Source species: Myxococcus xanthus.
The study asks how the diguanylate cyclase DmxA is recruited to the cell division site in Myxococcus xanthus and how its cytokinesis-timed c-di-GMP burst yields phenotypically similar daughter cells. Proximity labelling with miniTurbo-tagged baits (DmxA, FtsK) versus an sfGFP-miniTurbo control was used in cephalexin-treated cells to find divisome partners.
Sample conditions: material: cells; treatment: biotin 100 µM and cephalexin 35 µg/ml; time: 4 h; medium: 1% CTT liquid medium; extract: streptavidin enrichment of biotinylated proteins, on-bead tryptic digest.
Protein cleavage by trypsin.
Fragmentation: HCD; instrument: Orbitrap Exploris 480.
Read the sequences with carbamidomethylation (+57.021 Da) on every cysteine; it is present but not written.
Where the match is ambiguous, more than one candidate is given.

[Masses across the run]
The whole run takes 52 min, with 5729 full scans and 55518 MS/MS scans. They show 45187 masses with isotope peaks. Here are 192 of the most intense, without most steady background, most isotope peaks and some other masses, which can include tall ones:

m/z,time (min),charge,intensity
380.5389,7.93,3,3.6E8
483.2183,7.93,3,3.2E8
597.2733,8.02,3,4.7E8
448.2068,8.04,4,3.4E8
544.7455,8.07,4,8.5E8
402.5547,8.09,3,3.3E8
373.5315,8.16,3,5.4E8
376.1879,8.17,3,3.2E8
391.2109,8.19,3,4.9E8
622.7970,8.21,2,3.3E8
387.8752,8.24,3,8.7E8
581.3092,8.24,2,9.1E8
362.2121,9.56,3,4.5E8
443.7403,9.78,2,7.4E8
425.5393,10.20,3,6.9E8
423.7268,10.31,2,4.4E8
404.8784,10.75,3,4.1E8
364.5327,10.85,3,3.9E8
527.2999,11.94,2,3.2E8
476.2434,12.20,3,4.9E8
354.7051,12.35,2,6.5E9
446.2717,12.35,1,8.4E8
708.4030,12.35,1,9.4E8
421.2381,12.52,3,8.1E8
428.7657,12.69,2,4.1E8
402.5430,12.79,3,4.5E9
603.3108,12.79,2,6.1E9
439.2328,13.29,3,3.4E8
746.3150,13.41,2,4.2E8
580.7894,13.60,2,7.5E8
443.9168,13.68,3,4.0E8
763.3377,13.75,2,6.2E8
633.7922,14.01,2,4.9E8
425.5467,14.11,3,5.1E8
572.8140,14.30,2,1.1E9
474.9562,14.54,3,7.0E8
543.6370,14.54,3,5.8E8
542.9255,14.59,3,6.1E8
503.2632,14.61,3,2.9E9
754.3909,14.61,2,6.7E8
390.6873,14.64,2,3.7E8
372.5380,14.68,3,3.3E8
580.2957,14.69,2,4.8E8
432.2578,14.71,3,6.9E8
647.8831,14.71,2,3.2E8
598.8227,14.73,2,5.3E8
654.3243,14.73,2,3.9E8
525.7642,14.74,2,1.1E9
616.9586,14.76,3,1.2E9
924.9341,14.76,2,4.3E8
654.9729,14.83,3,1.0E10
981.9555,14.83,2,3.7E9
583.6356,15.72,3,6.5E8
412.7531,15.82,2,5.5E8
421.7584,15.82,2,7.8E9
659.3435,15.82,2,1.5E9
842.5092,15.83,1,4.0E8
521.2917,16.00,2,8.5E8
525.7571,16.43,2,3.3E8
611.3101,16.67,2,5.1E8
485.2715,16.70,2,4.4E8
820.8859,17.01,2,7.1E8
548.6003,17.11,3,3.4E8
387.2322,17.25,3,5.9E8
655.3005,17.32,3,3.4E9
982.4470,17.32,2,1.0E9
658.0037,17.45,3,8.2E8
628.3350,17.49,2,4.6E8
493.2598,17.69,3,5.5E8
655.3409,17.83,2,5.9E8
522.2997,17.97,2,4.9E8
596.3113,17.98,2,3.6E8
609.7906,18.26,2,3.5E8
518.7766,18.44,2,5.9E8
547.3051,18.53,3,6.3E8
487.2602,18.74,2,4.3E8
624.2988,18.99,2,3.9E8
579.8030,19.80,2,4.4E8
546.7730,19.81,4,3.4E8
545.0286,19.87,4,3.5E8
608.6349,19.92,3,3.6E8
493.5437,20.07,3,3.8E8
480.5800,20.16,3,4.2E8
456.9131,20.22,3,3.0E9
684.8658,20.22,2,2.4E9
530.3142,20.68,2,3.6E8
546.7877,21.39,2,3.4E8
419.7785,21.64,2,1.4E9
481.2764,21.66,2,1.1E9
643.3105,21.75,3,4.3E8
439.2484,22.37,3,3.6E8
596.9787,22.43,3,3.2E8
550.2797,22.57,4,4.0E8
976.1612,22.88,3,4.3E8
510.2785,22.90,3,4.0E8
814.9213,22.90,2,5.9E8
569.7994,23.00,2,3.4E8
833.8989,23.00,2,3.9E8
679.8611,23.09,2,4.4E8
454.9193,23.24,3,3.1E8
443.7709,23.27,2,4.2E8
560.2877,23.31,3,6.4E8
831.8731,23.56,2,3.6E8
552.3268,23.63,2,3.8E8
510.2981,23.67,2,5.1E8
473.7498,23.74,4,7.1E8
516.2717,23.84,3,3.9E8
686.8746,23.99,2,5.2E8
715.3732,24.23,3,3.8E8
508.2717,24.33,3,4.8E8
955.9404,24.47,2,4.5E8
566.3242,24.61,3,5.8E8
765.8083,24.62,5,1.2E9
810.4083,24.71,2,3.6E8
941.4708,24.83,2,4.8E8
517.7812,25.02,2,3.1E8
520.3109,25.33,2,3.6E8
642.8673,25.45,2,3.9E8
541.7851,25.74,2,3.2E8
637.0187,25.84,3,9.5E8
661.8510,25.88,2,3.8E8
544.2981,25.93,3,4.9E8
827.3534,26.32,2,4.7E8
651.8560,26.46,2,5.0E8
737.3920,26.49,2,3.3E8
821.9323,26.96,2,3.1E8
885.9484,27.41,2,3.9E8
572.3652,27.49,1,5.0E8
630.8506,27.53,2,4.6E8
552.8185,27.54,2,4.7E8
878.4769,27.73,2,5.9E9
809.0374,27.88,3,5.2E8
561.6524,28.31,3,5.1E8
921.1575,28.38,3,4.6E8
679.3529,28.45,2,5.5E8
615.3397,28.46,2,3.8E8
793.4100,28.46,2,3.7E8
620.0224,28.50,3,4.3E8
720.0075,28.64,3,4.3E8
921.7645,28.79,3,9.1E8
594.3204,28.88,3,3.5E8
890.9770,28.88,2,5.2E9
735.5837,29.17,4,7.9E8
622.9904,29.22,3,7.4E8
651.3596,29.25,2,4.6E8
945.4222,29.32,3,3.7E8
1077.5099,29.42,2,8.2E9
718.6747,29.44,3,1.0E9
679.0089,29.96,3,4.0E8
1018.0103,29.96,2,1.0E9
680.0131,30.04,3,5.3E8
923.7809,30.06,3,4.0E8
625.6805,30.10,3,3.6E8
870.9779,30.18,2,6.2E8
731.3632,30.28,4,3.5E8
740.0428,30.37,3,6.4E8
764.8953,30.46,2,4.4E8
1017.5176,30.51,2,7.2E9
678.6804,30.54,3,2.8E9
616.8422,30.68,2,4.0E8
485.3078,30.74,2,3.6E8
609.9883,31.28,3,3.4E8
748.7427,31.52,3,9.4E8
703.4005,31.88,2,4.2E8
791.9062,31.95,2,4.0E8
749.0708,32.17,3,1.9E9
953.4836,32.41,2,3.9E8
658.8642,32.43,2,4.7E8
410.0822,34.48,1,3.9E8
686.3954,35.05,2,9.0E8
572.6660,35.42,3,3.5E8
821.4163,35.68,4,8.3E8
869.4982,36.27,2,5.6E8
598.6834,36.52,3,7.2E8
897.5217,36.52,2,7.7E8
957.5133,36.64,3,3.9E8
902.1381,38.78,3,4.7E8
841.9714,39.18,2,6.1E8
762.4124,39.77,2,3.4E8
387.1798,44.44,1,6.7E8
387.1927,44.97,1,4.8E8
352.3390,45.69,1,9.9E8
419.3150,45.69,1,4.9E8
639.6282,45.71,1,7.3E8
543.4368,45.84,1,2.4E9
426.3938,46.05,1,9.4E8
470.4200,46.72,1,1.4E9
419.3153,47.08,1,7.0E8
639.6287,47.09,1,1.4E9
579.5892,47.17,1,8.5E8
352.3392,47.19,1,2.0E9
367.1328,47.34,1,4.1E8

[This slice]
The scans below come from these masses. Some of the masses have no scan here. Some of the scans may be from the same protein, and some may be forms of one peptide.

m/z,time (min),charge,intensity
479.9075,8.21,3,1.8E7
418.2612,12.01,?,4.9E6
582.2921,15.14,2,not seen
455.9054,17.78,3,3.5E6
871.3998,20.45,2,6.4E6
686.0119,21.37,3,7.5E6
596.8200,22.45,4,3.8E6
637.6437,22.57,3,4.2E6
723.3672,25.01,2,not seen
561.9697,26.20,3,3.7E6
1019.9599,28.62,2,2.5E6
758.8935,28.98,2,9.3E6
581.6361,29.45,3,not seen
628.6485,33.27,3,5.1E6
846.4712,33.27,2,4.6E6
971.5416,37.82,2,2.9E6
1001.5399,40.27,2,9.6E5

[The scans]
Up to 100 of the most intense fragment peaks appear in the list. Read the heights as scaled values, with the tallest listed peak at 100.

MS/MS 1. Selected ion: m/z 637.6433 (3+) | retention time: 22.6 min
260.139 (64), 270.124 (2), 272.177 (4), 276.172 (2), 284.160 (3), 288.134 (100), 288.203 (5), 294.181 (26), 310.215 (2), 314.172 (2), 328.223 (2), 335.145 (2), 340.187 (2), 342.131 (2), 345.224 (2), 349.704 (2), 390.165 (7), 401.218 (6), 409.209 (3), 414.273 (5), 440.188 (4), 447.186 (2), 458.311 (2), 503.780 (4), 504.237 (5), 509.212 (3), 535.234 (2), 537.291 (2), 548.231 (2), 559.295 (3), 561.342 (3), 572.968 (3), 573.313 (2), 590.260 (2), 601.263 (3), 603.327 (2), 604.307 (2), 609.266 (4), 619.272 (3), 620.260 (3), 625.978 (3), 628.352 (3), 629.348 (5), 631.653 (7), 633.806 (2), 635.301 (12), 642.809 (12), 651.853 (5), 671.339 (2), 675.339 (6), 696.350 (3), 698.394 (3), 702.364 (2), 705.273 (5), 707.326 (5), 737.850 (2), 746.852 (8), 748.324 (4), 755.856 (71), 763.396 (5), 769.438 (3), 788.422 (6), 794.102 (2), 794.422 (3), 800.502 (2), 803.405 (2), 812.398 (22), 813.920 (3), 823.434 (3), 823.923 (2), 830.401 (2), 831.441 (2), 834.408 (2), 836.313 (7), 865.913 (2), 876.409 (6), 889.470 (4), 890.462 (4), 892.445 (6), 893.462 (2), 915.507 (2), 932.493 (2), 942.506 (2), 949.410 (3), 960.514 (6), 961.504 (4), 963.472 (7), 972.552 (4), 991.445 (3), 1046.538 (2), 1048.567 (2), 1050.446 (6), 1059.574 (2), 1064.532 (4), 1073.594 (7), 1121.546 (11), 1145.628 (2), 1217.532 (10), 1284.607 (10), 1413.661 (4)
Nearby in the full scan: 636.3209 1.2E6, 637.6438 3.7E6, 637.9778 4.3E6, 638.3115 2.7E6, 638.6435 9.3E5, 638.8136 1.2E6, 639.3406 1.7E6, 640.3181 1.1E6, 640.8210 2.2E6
Shortlist:
1) TWIPEYGTAEKPEDFK [firm]
Assignments: 294.181 y2 +FK, 409.209 y3 +D, 635.301 y5 +PE, 763.396 y6 +K, 892.445 y7 +E, 963.472 y8 +A, 1064.532 y9 +T, 1121.546 y10 +G, 1284.607 y11 +Y, 642.809 y11²⁺, 1413.661 y12 +E, 707.326 y12²⁺, 755.856 y13²⁺ +P, 504.237 y13³⁺, 812.398 y14²⁺ +I, 288.134 b2 +TW, 401.218 b3 +I, 276.172 y2-H2O, 633.806 y11-H2O²⁺, 746.852 y13-H2O²⁺, 270.124 b2-H2O, 260.139 a2, 340.187 IPE internal, 342.131 PED internal, 390.165 PEY internal, 447.186 PEYG internal, 548.231 PEYGT internal, 619.272 PEYGTA internal

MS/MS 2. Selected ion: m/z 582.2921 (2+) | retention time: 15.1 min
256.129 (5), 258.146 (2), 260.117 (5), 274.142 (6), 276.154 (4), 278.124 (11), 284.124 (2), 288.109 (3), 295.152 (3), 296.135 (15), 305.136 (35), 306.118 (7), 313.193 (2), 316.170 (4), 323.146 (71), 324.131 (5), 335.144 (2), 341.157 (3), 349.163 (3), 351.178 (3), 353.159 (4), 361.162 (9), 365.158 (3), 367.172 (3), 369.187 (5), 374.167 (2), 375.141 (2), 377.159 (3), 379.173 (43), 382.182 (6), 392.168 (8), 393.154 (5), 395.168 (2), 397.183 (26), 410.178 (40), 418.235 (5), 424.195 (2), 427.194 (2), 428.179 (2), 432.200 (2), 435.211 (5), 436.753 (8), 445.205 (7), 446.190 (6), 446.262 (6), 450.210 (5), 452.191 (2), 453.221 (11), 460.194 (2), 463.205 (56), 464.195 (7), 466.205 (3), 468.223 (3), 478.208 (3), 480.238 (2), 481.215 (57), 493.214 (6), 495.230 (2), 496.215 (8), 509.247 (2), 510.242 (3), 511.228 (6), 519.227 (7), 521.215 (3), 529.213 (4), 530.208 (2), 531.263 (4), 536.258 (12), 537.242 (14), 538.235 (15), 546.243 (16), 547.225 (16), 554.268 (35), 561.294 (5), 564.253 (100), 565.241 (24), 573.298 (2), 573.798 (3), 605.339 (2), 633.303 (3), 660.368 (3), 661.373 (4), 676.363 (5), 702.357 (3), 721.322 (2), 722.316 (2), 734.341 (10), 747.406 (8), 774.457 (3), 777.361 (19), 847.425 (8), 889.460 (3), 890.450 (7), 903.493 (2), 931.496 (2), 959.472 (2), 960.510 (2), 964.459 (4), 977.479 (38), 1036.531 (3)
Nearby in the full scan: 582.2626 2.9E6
Shortlist:
1) SVSLTDDGIEK [good]
Assignments: 276.154 y2 +EK, 446.262 y4 +GI, 561.294 y5 +D, 777.361 y7 +TD, 890.450 y8 +L, 977.479 y9 +S, 274.142 b3 +SVS, 258.146 y2-H2O, 959.472 y9-H2O, 480.238 y9-H2O²⁺, 256.129 b3-H2O, 573.298 p-H2O²⁺

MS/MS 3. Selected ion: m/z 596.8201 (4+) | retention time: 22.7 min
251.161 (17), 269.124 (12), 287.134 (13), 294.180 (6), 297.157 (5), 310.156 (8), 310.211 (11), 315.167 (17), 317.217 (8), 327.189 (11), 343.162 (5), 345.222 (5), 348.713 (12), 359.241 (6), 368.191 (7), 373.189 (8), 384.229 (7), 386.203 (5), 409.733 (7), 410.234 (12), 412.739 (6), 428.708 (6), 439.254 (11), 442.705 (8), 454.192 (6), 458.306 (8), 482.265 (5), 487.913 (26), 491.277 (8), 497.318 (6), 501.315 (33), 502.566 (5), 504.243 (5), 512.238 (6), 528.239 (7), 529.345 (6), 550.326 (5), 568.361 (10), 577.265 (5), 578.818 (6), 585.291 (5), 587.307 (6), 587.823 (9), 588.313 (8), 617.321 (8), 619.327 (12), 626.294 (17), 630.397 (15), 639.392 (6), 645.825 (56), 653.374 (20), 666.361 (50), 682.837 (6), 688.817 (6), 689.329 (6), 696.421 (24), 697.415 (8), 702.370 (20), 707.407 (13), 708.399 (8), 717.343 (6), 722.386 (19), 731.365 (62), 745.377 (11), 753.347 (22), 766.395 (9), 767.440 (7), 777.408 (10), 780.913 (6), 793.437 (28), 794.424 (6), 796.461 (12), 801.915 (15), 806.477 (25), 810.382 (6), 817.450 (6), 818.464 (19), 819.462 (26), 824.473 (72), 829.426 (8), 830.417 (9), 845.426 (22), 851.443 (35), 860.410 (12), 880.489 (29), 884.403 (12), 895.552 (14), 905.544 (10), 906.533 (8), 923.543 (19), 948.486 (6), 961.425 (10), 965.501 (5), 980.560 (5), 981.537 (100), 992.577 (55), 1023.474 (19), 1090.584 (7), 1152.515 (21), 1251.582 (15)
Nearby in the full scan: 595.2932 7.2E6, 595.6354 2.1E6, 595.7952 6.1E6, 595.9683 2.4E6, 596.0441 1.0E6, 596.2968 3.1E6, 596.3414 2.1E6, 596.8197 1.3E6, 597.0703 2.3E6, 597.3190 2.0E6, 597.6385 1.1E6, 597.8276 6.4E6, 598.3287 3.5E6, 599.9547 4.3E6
Shortlist:
1) RQVLAAGAGVPLVEYDEDPKTR [firm]
Assignments: 501.315 y4, 251.161 y4²⁺, 745.377 y6 +ED, 860.410 y7 +D, 1023.474 y8 +Y, 512.238 y8²⁺, 1152.515 y9 +E, 1251.582 y10 +V, 626.294 y10²⁺, 682.837 y11²⁺ +L, 731.365 y12²⁺ +P, 487.913 y12³⁺, 497.318 b4, 568.361 b5 +A, 639.392 b6 +A, 696.421 b7 +G, 348.713 b7²⁺, 824.473 b9 +AG, 412.739 b9²⁺, 923.543 b10 +V, 895.552 a10, 310.211 VPL internal, 439.254 PLVE internal, 717.343 PLVEYD internal

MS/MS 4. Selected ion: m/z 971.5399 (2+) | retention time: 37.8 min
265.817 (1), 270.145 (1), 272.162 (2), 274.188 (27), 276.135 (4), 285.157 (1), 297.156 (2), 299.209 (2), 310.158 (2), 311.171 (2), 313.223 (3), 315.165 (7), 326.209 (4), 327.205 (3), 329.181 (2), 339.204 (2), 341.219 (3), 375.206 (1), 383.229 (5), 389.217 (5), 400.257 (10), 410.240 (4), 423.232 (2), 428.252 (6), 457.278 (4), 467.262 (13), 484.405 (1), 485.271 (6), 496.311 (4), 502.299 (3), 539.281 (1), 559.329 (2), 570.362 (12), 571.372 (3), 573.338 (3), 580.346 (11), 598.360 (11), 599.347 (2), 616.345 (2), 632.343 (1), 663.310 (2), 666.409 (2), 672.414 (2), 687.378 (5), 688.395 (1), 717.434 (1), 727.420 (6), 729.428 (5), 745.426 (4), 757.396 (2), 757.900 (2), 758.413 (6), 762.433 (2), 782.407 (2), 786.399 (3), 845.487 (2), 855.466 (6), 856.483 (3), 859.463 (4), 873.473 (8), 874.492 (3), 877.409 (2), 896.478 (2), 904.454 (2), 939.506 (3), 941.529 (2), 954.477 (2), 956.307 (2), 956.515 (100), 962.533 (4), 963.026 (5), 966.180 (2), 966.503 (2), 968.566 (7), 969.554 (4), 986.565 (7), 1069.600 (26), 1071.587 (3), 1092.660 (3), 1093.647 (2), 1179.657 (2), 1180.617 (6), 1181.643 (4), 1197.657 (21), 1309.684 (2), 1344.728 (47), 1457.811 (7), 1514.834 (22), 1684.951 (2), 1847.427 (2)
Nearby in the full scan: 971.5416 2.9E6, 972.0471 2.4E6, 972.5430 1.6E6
Shortlist:
1) TGVGLGIFQLPTANALDVR [firm]
Assignments: 274.188 y2 +VR, 389.217 y3 +D, 502.299 y4 +L, 573.338 y5 +A, 687.378 y6 +N, 758.413 y7 +A, 859.463 y8 +T, 956.515 y9 +P, 1069.600 y10 +L, 1197.657 y11 +Q, 1344.728 y12 +F, 1457.811 y13 +I, 1514.834 y14 +G, 1684.951 y16 +GL, 315.165 b4, 428.252 b5 +L, 485.271 b6 +G, 598.360 b7 +I, 745.426 b8 +F, 873.473 b9 +Q, 986.565 b10 +L, 1179.657 y11-H2O, 1180.617 y11-NH3, 297.156 b4-H2O, 410.240 b5-H2O, 467.262 b6-H2O, 580.346 b7-H2O, 727.420 b8-H2O, 855.466 b9-H2O, 968.566 b10-H2O, 969.554 b10-NH3, 400.257 a5, 457.278 a6, 570.362 a7, 717.434 a8, 845.487 a9, 962.533 p-H2O²⁺, 963.026 p-NH3²⁺, 270.145 PTA internal, 276.135 FQ internal, 327.205 GVGL internal, 339.204 QLP internal, 341.219 GLGI internal, 383.229 LPTA internal

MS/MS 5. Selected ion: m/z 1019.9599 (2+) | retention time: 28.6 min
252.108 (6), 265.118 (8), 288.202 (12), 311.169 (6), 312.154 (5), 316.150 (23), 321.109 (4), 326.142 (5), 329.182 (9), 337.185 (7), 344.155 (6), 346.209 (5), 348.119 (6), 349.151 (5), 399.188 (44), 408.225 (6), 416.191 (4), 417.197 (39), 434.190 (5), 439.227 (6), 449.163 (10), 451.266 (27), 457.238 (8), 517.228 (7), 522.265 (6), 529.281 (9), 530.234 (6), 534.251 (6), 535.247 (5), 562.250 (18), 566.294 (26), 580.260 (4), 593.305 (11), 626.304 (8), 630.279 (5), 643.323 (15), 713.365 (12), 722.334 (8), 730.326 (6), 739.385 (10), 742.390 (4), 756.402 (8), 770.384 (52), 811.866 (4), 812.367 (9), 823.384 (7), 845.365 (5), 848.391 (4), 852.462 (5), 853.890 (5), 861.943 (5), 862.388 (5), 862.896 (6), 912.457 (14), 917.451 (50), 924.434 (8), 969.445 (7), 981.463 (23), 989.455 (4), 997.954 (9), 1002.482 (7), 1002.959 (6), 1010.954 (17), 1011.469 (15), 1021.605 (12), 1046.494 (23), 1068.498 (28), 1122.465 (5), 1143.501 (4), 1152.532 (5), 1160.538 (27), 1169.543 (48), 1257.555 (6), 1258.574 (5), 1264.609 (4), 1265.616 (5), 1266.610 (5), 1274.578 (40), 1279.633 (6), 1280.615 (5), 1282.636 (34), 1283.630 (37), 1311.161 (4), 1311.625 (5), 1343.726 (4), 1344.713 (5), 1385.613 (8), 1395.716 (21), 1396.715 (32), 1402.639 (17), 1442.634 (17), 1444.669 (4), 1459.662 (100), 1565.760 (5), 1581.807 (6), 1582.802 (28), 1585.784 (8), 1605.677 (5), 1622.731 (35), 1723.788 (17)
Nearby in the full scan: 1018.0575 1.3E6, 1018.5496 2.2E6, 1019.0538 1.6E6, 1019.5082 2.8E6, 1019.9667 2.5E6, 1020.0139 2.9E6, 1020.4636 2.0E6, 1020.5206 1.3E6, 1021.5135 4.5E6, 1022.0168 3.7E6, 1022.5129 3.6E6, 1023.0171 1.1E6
Shortlist:
1) SDITYGQNNEFGFDYLR [firm]
Assignments: 288.202 y2 +LR, 451.266 y3 +Y, 566.294 y4 +D, 713.365 y5 +F, 770.384 y6 +G, 917.451 y7 +F, 1046.494 y8 +E, 1160.538 y9 +N, 1274.578 y10 +N, 1402.639 y11 +Q, 1459.662 y12 +G, 730.326 y12²⁺, 1622.731 y13 +Y, 811.866 y13²⁺, 1723.788 y14 +T, 862.388 y14²⁺, 316.150 b3 +SDI, 417.197 b4 +T, 580.260 b5 +Y, 1122.465 b10, 1143.501 y9-NH3, 1257.555 y10-NH3, 1385.613 y11-NH3, 1442.634 y12-NH3, 399.188 b4-H2O, 562.250 b5-H2O, 1010.954 p-H2O²⁺, 265.118 TY internal, 349.151 YGQ internal, 862.896 y14²⁺ M+1

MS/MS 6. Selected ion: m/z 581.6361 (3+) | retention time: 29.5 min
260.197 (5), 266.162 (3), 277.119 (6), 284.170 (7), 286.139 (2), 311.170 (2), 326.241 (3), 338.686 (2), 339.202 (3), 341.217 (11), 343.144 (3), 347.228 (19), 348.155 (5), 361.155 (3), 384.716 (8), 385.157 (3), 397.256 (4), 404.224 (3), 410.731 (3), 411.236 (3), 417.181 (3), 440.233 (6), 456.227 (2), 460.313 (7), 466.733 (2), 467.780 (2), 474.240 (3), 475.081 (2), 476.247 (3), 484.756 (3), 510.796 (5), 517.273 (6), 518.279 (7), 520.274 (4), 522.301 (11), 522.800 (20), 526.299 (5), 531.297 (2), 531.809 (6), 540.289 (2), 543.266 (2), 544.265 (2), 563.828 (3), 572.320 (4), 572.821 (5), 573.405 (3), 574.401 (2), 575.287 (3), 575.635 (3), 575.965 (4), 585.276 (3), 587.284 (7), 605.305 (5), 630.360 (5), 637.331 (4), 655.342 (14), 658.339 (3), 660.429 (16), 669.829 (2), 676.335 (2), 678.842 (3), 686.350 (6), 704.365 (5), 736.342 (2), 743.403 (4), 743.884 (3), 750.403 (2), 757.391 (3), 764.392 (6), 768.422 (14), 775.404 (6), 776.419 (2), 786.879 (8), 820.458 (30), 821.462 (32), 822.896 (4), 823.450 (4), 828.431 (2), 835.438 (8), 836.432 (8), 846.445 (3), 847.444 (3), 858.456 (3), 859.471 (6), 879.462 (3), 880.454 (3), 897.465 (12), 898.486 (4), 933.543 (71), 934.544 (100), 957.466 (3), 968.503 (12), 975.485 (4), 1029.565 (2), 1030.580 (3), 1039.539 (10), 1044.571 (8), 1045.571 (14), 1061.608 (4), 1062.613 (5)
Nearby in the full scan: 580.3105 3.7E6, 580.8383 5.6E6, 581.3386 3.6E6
Shortlist:
1) EKFEAVAAEIEELHK [firm]
Assignments: 284.170 y2 +HK, 397.256 y3 +L, 526.299 y4 +E, 655.342 y5 +E, 768.422 y6 +I, 384.716 y6²⁺, 897.465 y7 +E, 968.503 y8 +A, 484.756 y8²⁺, 1039.539 y9 +A, 520.274 y9²⁺, 605.305 b5, 704.365 b6 +V, 775.404 b7 +A, 846.445 b8 +A, 975.485 b9 +E, 266.162 y2-H2O, 637.331 y5-H2O, 750.403 y6-H2O, 879.462 y7-H2O, 880.454 y7-NH3, 440.233 y7-H2O²⁺, 476.247 y8-NH3²⁺, 587.284 b5-H2O, 686.350 b6-H2O, 757.391 b7-H2O, 828.431 b8-H2O, 957.466 b9-H2O, 575.635 p-H2O³⁺, 575.965 p-NH3³⁺, 348.155 FEA internal
Likely co-fragmented peptide: VQLCSLLSIK, charge 2, m/z 580.84; its peaks: 260.197 y2, 341.217 b3, 347.228 y3, 460.313 y4, 660.429 y6, 820.458 y7, 933.543 y8, 1061.608 y9

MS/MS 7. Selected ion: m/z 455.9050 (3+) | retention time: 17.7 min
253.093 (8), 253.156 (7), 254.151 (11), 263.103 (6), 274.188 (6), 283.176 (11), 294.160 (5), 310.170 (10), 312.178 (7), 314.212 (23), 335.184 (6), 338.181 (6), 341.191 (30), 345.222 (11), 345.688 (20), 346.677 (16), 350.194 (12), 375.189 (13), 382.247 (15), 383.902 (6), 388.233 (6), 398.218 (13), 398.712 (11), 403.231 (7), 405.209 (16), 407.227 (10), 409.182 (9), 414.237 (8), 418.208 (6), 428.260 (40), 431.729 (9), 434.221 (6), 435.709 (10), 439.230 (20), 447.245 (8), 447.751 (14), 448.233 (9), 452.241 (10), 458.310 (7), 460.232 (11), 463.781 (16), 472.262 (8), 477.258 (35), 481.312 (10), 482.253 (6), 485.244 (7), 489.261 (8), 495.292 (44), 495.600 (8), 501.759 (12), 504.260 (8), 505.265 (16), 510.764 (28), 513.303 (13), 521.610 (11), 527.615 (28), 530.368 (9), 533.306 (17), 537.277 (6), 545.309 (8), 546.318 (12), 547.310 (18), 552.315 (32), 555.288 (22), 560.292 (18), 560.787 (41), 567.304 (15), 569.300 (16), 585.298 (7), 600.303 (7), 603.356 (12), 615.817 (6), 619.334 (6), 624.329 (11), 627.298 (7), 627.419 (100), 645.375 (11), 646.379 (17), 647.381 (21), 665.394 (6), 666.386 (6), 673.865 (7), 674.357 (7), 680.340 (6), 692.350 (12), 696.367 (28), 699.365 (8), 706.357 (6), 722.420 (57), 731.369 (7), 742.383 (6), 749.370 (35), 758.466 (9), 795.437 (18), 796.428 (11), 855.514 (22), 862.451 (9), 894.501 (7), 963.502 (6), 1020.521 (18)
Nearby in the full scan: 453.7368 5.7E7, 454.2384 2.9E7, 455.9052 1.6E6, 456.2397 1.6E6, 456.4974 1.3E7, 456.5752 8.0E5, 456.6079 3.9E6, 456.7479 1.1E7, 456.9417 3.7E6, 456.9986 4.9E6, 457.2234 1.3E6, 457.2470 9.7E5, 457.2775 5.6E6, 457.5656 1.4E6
Shortlist:
1) DLQDVVYKTER [good]
Assignments: 405.209 y3 +TER, 533.306 y4 +K, 696.367 y5 +Y, 795.437 y6 +V, 398.218 y6²⁺, 894.501 y7 +V, 447.751 y7²⁺, 505.265 y8²⁺ +D, 569.300 y9²⁺ +Q, 560.292 y9-H2O²⁺, 560.787 y9-NH3²⁺
Likely co-fragmented peptide: NKPHVNIGTIGHVDHGK, charge 4, m/z 456.50; its peaks: 341.191 y3, 477.258 b4, 555.288 y5, 692.350 y6, 749.370 y7, 862.451 y8, 963.502 y9, 1020.521 y10

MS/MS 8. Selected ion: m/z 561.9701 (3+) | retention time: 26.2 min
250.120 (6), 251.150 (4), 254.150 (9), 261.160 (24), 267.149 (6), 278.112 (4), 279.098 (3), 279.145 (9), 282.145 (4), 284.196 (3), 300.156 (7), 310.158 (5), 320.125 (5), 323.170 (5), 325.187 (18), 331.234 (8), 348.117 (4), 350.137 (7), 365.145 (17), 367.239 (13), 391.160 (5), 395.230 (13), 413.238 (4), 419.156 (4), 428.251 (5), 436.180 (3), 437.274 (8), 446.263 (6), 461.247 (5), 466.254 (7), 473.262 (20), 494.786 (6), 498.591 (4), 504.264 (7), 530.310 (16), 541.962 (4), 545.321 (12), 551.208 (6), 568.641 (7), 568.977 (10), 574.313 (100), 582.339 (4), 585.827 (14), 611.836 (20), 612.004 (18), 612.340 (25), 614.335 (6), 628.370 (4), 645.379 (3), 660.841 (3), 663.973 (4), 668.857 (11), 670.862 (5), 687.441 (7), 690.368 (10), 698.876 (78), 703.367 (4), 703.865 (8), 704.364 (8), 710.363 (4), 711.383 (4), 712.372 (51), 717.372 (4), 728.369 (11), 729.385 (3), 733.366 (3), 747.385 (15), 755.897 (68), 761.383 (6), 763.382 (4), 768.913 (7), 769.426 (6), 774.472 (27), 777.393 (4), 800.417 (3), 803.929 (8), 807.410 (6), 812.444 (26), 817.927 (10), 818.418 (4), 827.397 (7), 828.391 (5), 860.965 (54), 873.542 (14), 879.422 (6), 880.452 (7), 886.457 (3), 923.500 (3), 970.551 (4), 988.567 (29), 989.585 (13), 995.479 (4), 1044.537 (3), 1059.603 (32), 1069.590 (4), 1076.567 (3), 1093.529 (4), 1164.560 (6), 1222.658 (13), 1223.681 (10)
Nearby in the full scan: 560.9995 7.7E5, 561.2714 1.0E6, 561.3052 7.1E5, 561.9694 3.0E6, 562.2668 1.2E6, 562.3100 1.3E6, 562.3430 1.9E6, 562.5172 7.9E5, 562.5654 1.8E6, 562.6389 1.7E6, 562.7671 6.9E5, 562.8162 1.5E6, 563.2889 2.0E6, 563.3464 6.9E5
Shortlist:
1) FLSNYADVSLKDAIK [firm]
Assignments: 331.234 y3 +AIK, 446.263 y4 +D, 687.441 y6 +LK, 774.472 y7 +S, 873.542 y8 +V, 437.274 y8²⁺, 988.567 y9 +D, 494.786 y9²⁺, 1059.603 y10 +A, 530.310 y10²⁺, 1222.658 y11 +Y, 611.836 y11²⁺, 668.857 y12²⁺ +N, 712.372 y13²⁺ +S, 768.913 y14²⁺ +L, 261.160 b2 +FL, 428.251 y4-H2O, 970.551 y9-H2O, 703.367 y13-H2O²⁺, 1093.529 b10-NH3, 300.156 DAI internal, 350.137 YAD internal, 365.145 SNY internal, 436.180 SNYA internal, 612.340 y11²⁺ M+1

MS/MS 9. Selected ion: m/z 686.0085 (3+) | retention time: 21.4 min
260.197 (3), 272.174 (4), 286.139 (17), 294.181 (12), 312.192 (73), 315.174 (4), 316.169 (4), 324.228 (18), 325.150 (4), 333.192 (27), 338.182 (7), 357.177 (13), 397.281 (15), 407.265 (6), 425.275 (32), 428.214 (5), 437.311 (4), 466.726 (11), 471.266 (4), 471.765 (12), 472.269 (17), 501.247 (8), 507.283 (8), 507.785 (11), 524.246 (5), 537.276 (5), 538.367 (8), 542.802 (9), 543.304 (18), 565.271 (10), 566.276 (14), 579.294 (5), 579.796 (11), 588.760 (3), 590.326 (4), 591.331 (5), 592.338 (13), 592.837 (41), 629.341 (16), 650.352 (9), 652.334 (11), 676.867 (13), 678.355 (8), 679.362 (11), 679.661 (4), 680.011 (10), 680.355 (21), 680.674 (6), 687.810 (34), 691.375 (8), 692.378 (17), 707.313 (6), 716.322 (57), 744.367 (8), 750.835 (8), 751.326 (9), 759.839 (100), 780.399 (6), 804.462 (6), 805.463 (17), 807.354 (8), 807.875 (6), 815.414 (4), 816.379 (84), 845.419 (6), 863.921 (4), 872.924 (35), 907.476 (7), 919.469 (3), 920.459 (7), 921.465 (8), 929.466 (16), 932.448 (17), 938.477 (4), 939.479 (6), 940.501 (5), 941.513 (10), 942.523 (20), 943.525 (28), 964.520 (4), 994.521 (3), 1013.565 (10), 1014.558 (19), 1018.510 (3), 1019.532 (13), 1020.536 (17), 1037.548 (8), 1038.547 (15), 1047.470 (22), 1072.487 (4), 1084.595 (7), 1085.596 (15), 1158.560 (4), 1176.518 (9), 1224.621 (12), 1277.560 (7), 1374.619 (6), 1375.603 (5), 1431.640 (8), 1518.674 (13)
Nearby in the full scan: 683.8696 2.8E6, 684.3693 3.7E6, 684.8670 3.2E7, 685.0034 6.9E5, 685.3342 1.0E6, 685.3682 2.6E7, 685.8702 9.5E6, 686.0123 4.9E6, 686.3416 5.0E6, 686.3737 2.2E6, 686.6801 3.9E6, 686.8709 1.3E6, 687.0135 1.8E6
Shortlist:
1) TPLIISGPTEDSTDKYYR [good]
Assignments: 338.182 y2 +YR, 501.247 y3 +Y, 629.341 y4 +K, 315.174 y4²⁺, 744.367 y5 +D, 845.419 y6 +T, 932.448 y7 +S, 466.726 y7²⁺, 1047.470 y8 +D, 524.246 y8²⁺, 1176.518 y9 +E, 588.760 y9²⁺, 1277.560 y10 +T, 1374.619 y11 +P, 687.810 y11²⁺, 1431.640 y12 +G, 716.322 y12²⁺, 1518.674 y13 +S, 759.839 y13²⁺, 816.379 y14²⁺ +I, 872.924 y15²⁺ +I, 929.466 y16²⁺ +L, 652.334 y17³⁺ +P, 312.192 b3 +TPL, 425.275 b4 +I, 707.313 y12-H2O²⁺, 750.835 y13-H2O²⁺, 751.326 y13-NH3²⁺, 807.875 y14-NH3²⁺, 863.921 y15-H2O²⁺, 920.459 y16-H2O²⁺, 294.181 b3-H2O, 407.265 b4-H2O, 397.281 a4, 680.011 p-H2O³⁺, 324.228 PLI internal, 437.311 PLII internal
Likely co-fragmented peptide: ADVAAHITGTVWK, charge 2, m/z 684.87; its peaks: 286.139 b3, 333.192 y2, 357.177 b4, 428.214 b5, 565.271 b6, 590.326 y5, 678.355 b7, 691.375 y6, 804.462 y7

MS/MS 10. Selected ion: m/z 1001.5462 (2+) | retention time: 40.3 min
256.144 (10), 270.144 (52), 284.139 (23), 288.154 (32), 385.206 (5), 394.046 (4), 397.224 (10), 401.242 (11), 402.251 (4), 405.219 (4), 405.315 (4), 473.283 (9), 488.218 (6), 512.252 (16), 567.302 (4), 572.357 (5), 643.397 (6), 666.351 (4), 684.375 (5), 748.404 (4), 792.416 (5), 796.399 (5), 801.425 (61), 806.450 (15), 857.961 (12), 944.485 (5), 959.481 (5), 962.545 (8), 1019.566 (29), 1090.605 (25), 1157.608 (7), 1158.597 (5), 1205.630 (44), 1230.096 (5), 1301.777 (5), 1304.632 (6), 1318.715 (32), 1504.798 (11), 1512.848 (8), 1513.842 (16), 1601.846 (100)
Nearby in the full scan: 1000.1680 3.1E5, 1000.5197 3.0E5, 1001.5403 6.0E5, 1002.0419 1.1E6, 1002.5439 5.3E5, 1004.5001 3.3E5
Shortlist:
1) SSILPWLDAGGVYAVANLR [good]
Assignments: 402.251 y3 +NLR, 473.283 y4 +A, 572.357 y5 +V, 643.397 y6 +A, 806.450 y7 +Y, 962.545 y9 +GV, 1019.566 y10 +G, 1090.605 y11 +A, 1205.630 y12 +D, 1318.715 y13 +L, 1504.798 y14 +W, 1601.846 y15 +P, 801.425 y15²⁺, 857.961 y16²⁺ +L, 288.154 b3 +SSI, 401.242 b4 +L, 684.375 b6 +PW, 792.416 y15-H2O²⁺, 270.144 b3-H2O, 256.144 PW-CO internal, 284.139 PW internal, 397.224 LPW internal, 512.252 PWLD internal

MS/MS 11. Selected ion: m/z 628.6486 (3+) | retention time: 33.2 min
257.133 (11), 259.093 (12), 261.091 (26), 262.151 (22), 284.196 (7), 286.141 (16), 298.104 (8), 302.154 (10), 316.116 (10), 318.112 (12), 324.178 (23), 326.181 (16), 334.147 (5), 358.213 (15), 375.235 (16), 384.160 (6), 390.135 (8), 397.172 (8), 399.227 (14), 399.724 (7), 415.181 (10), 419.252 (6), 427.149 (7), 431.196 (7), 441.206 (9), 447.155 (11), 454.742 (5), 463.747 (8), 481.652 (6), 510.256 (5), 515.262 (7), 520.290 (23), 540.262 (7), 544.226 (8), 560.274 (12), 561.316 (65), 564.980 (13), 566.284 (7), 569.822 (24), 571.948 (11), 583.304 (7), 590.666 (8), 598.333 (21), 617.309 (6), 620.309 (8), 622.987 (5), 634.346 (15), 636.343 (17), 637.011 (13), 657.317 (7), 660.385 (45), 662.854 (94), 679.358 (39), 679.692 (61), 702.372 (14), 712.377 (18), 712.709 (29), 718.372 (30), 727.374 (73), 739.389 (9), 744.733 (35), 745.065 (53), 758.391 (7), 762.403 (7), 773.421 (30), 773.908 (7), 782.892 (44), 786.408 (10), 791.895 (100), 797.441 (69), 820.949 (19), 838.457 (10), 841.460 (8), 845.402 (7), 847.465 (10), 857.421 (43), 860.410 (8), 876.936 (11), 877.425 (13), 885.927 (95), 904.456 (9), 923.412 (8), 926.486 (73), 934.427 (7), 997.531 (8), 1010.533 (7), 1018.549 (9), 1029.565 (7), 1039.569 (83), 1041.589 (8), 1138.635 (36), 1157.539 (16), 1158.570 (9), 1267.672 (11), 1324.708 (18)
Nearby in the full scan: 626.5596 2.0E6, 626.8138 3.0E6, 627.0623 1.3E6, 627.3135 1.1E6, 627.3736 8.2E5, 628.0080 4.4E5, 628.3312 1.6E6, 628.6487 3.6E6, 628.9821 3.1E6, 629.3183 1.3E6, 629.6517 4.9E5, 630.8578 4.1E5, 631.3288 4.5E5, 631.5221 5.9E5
Shortlist:
1) LGMEEGEVIEHVWLSR [firm]
Assignments: 262.151 y2 +SR, 375.235 y3 +L, 561.316 y4 +W, 660.385 y5 +V, 797.441 y6 +H, 399.227 y6²⁺, 926.486 y7 +E, 463.747 y7²⁺, 1039.569 y8 +I, 520.290 y8²⁺, 1138.635 y9 +V, 569.822 y9²⁺, 1267.672 y10 +E, 634.346 y10²⁺, 1324.708 y11 +G, 662.854 y11²⁺, 727.374 y12²⁺ +E, 791.895 y13²⁺ +E, 857.421 y14²⁺ +M, 571.948 y14³⁺, 885.927 y15²⁺ +G, 302.154 b3 +LGM, 431.196 b4 +E, 358.213 y3-NH3, 454.742 y7-H2O²⁺, 718.372 y12-H2O²⁺, 782.892 y13-H2O²⁺, 877.425 y15-NH3²⁺, 259.093 EE internal, 261.091 ME internal, 286.141 GEV internal, 298.104 EEG-H2O internal, 316.116 EEG internal, 318.112 GME internal, 390.135 MEE internal, 415.181 EGEV internal, 447.155 GMEE internal

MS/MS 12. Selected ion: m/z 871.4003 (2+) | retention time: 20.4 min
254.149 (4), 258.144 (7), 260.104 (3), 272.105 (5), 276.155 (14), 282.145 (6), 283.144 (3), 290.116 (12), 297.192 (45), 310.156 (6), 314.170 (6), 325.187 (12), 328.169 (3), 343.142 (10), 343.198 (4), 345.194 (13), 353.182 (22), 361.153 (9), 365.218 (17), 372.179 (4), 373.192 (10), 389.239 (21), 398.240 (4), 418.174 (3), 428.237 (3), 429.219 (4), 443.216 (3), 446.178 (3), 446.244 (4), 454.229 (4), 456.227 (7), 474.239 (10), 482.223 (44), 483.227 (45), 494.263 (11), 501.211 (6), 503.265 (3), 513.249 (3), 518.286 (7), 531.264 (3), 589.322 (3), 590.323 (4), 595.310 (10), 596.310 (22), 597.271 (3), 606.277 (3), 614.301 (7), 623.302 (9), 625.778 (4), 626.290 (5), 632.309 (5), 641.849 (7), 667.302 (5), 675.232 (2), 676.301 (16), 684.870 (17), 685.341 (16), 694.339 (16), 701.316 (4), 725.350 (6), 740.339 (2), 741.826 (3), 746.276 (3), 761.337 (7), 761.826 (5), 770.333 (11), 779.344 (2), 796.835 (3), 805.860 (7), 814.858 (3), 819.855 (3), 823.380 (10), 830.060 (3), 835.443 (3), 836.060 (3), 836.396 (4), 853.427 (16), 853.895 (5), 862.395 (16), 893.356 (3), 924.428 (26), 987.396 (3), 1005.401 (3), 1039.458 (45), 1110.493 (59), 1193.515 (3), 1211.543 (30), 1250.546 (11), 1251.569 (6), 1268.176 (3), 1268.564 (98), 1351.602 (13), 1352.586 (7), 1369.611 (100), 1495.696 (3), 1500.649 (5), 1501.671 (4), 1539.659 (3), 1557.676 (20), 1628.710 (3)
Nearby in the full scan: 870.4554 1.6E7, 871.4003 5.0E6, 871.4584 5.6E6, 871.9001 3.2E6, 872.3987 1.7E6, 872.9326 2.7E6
Shortlist:
1) LAGMTGTADTEAEEFAK [firm]
Assignments: 365.218 y3 +FAK, 494.263 y4 +E, 623.302 y5 +E, 694.339 y6 +A, 823.380 y7 +E, 924.428 y8 +T, 1039.458 y9 +D, 1110.493 y10 +A, 1211.543 y11 +T, 606.277 y11²⁺, 1268.564 y12 +G, 1369.611 y13 +T, 1500.649 y14 +M, 1557.676 y15 +G, 779.344 y15²⁺, 1628.710 y16 +A, 814.858 y16²⁺, 373.192 b4, 474.239 b5 +T, 531.264 b6 +G, 632.309 b7 +T, 597.271 y11-H2O²⁺, 1250.546 y12-H2O, 625.778 y12-H2O²⁺, 1351.602 y13-H2O, 1352.586 y13-NH3, 676.301 y13-H2O²⁺, 741.826 y14-H2O²⁺, 1539.659 y15-H2O, 770.333 y15-H2O²⁺, 805.860 y16-H2O²⁺, 456.227 b5-H2O, 513.249 b6-H2O, 614.301 b7-H2O, 685.341 b8-H2O, 345.194 a4, 446.244 a5, 503.265 a6, 862.395 p-H2O²⁺, 260.104 AGM internal, 272.105 GMT-H2O internal, 290.116 GMT internal, 361.153 AGMT internal

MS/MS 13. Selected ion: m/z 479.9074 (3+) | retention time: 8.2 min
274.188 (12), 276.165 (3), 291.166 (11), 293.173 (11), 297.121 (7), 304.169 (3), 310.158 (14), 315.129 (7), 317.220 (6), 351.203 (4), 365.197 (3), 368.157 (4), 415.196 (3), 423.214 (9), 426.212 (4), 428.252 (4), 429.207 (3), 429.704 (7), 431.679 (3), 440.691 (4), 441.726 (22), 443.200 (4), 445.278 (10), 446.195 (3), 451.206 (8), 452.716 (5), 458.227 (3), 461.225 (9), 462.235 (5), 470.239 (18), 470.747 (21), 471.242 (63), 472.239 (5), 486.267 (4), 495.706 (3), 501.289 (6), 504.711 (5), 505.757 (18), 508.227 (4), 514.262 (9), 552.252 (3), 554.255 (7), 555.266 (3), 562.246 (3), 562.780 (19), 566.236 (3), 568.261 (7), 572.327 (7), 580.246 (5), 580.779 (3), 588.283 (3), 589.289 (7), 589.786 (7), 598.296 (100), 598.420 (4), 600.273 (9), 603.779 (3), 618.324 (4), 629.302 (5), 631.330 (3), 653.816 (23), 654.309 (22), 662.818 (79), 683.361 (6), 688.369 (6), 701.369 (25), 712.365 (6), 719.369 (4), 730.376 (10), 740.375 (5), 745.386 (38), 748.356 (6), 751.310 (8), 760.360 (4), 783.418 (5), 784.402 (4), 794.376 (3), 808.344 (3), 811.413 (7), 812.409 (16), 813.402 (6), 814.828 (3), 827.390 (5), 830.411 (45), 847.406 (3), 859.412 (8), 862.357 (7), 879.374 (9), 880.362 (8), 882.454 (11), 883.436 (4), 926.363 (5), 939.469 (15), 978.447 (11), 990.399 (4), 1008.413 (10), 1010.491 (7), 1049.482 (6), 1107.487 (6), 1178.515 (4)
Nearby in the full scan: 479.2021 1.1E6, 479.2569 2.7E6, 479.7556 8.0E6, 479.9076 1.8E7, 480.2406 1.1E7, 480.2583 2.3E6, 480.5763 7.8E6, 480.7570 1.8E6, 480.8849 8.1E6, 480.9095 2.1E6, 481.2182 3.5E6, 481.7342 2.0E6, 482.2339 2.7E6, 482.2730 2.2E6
Shortlist:
1) IEANAGHGGADQVAK [firm]
Assignments: 317.220 y3 +VAK, 445.278 y4 +Q, 688.369 y7 +GAD, 745.386 y8 +G, 882.454 y9 +H, 441.726 y9²⁺, 939.469 y10 +G, 470.239 y10²⁺, 505.757 y11²⁺ +A, 562.780 y12²⁺ +N, 598.296 y13²⁺ +A, 662.818 y14²⁺ +E, 428.252 y4-NH3, 589.289 y13-H2O²⁺, 589.786 y13-NH3²⁺, 653.816 y14-H2O²⁺, 654.309 y14-NH3²⁺, 552.252 b12-H2O²⁺, 297.121 EAN-H2O internal, 315.129 EAN internal

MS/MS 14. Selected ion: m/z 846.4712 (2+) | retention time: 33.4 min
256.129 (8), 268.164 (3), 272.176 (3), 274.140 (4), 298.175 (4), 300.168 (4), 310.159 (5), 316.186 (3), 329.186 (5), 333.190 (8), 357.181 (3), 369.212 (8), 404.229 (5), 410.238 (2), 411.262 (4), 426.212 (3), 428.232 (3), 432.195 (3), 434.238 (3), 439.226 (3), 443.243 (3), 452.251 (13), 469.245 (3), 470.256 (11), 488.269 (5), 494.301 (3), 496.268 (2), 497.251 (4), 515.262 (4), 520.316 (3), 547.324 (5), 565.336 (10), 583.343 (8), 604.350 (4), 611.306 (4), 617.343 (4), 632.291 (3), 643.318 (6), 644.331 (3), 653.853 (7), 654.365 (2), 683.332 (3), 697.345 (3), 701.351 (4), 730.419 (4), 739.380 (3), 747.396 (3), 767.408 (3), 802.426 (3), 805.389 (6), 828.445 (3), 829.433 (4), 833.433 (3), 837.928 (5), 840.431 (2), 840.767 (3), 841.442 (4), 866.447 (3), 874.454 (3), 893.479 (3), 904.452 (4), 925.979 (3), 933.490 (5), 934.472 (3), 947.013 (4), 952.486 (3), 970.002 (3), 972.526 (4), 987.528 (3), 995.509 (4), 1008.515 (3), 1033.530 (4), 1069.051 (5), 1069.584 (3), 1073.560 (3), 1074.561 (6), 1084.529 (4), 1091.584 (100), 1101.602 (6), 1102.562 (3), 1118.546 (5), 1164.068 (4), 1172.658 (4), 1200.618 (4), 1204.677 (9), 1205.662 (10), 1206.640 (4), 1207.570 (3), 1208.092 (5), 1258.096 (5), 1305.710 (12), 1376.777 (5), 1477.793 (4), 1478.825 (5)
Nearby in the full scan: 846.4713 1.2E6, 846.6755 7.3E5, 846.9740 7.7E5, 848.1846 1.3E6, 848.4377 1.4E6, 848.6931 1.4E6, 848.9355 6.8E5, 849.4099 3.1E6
Shortlist:
1) TLTATLPTYLNALSGR [firm]
Assignments: 617.343 y6, 730.419 y7 +L, 893.479 y8 +Y, 1091.584 y10 +PT, 1204.677 y11 +L, 1305.710 y12 +T, 1477.793 y14 +TA, 316.186 b3 +TLT, 488.269 b5 +AT, 1073.560 y10-H2O, 1074.561 y10-NH3, 298.175 b3-H2O, 369.212 b4-H2O, 470.256 b5-H2O, 583.343 b6-H2O, 256.129 TAT-H2O internal, 274.140 TAT internal

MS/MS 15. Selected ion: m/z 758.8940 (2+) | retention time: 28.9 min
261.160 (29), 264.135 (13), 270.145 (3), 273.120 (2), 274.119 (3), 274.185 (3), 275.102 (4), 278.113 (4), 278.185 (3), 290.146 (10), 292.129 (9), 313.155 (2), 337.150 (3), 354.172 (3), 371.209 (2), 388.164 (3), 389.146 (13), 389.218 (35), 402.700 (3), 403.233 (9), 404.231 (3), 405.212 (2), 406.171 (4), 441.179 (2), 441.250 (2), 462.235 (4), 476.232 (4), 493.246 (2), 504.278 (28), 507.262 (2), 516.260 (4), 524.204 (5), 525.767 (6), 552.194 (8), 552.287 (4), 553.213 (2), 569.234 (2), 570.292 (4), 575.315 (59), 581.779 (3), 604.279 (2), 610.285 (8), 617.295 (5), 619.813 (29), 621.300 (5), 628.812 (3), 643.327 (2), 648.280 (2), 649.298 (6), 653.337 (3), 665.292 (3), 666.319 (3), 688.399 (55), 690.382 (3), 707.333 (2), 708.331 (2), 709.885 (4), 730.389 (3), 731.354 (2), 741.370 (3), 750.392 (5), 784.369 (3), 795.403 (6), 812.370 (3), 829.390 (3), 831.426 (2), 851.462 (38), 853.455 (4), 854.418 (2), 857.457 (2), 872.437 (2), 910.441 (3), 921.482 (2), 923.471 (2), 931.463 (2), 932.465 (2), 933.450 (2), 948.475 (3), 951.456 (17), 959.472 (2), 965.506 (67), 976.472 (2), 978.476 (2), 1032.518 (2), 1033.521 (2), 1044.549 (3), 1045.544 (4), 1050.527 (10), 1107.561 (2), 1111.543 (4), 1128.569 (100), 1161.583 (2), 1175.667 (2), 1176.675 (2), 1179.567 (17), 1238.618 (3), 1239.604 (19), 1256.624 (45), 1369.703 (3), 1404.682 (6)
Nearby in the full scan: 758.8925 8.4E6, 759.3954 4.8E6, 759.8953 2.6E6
Shortlist:
1) FLQYNYLATIDR [firm]
Assignments: 290.146 y2 +DR, 403.233 y3 +I, 504.278 y4 +T, 575.315 y5 +A, 688.399 y6 +L, 851.462 y7 +Y, 965.506 y8 +N, 1128.569 y9 +Y, 1256.624 y10 +Q, 628.812 y10²⁺, 1369.703 y11 +L, 261.160 b2 +FL, 389.218 b3 +Q, 552.287 b4 +Y, 666.319 b5 +N, 829.390 b6 +Y, 273.120 y2-NH3, 948.475 y8-NH3, 1111.543 y9-NH3, 1238.618 y10-H2O, 1239.604 y10-NH3, 619.813 y10-H2O²⁺, 371.209 b3-H2O, 649.298 b5-NH3, 812.370 b6-NH3, 264.135 QY-CO internal, 278.113 YN internal, 292.129 QY internal, 405.212 LQY internal, 406.171 QYN internal, 441.179 YNY internal, 462.235 NYLA internal, 569.234 QYNY internal

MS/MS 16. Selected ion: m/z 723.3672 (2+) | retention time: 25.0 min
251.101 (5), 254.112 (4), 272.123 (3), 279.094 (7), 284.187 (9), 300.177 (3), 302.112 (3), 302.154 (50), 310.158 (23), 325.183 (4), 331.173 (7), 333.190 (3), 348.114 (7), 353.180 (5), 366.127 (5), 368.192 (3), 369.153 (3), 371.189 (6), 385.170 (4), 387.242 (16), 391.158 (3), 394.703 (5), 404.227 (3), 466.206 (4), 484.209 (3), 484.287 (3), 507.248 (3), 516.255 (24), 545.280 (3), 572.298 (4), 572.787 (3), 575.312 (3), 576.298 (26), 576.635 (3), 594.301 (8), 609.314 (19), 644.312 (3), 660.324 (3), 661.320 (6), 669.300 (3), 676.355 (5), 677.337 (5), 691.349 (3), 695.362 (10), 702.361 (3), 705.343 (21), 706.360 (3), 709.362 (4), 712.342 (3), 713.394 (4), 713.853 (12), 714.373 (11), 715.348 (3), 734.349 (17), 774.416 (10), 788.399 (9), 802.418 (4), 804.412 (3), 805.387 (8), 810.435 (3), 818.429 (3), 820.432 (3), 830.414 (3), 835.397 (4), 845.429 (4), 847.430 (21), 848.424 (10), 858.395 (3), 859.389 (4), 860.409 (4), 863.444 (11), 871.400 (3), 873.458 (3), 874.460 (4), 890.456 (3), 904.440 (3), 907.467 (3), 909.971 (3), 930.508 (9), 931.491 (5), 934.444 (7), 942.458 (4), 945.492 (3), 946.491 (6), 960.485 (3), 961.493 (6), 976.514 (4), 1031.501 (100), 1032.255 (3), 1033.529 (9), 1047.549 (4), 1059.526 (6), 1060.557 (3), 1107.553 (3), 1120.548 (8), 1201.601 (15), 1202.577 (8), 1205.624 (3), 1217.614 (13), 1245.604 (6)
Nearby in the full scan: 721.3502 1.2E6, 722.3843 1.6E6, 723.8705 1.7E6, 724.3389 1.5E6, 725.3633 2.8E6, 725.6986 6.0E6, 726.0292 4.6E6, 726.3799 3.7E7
Shortlist:
1) EVPSSVIGEEIMR [good]
Assignments: 677.337 y5, 734.349 y6 +G, 847.430 y7 +I, 946.491 y8 +V, 1033.529 y9 +S, 1120.548 y10 +S, 1217.614 y11 +P, 609.314 y11²⁺, 830.414 y7-NH3, 714.373 p-H2O²⁺

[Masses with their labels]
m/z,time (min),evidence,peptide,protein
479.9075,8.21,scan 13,IEANAGHGGADQVAK,prolyl oligopeptidase (A0AAE6G839)
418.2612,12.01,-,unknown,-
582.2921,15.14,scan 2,SVSLTDDGIEK,secA
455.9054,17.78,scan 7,DLQDVVYKTER,secA
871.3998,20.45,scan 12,LAGMTGTADTEAEEFAK,secA
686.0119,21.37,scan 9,TPLIISGPTEDSTDKYYR,secA
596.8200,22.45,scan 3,RQVLAAGAGVPLVEYDEDPKTR,secA
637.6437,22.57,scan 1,TWIPEYGTAEKPEDFK,prolyl oligopeptidase (A0AAE6G839)
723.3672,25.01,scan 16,EVPSSVIGEEIMR,nrdR
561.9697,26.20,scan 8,FLSNYADVSLKDAIK,RND transporter (A0AAE6G2X7)
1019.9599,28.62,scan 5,SDITYGQNNEFGFDYLR,secA
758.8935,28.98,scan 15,FLQYNYLATIDR,secA
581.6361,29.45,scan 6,EKFEAVAAEIEELHK,secA
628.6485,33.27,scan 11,LGMEEGEVIEHVWLSR,secA
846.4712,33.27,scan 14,TLTATLPTYLNALSGR,secA
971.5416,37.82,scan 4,TGVGLGIFQLPTANALDVR,RND transporter (A0AAE6G2X7)
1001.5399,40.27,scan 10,SSILPWLDAGGVYAVANLR,prolyl oligopeptidase (A0AAE6G839)

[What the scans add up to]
- Scans 1, 10 and 13: 3 peptides of prolyl oligopeptidase (BHS09_09600, A0AAE6G839). These scans cover residues 466-484, 573-588 and 645-659 of its 689 residues.
- Scans 2, 3, 5, 6, 7, 9, 11, 12, 14 and 15: 10 peptides of Protein translocase subunit SecA (secA, Q1D1H8). These scans cover residues 109-124, 172-188, 221-238, 260-270, 369-385, 404-429, 621-636, 675-696 and 792-803 of its 940 residues.
- Scans 4 and 8: 2 peptides of RND transporter (BHS09_25245, A0AAE6G2X7). These scans cover residues 154-168 and 287-305 of its 1048 residues.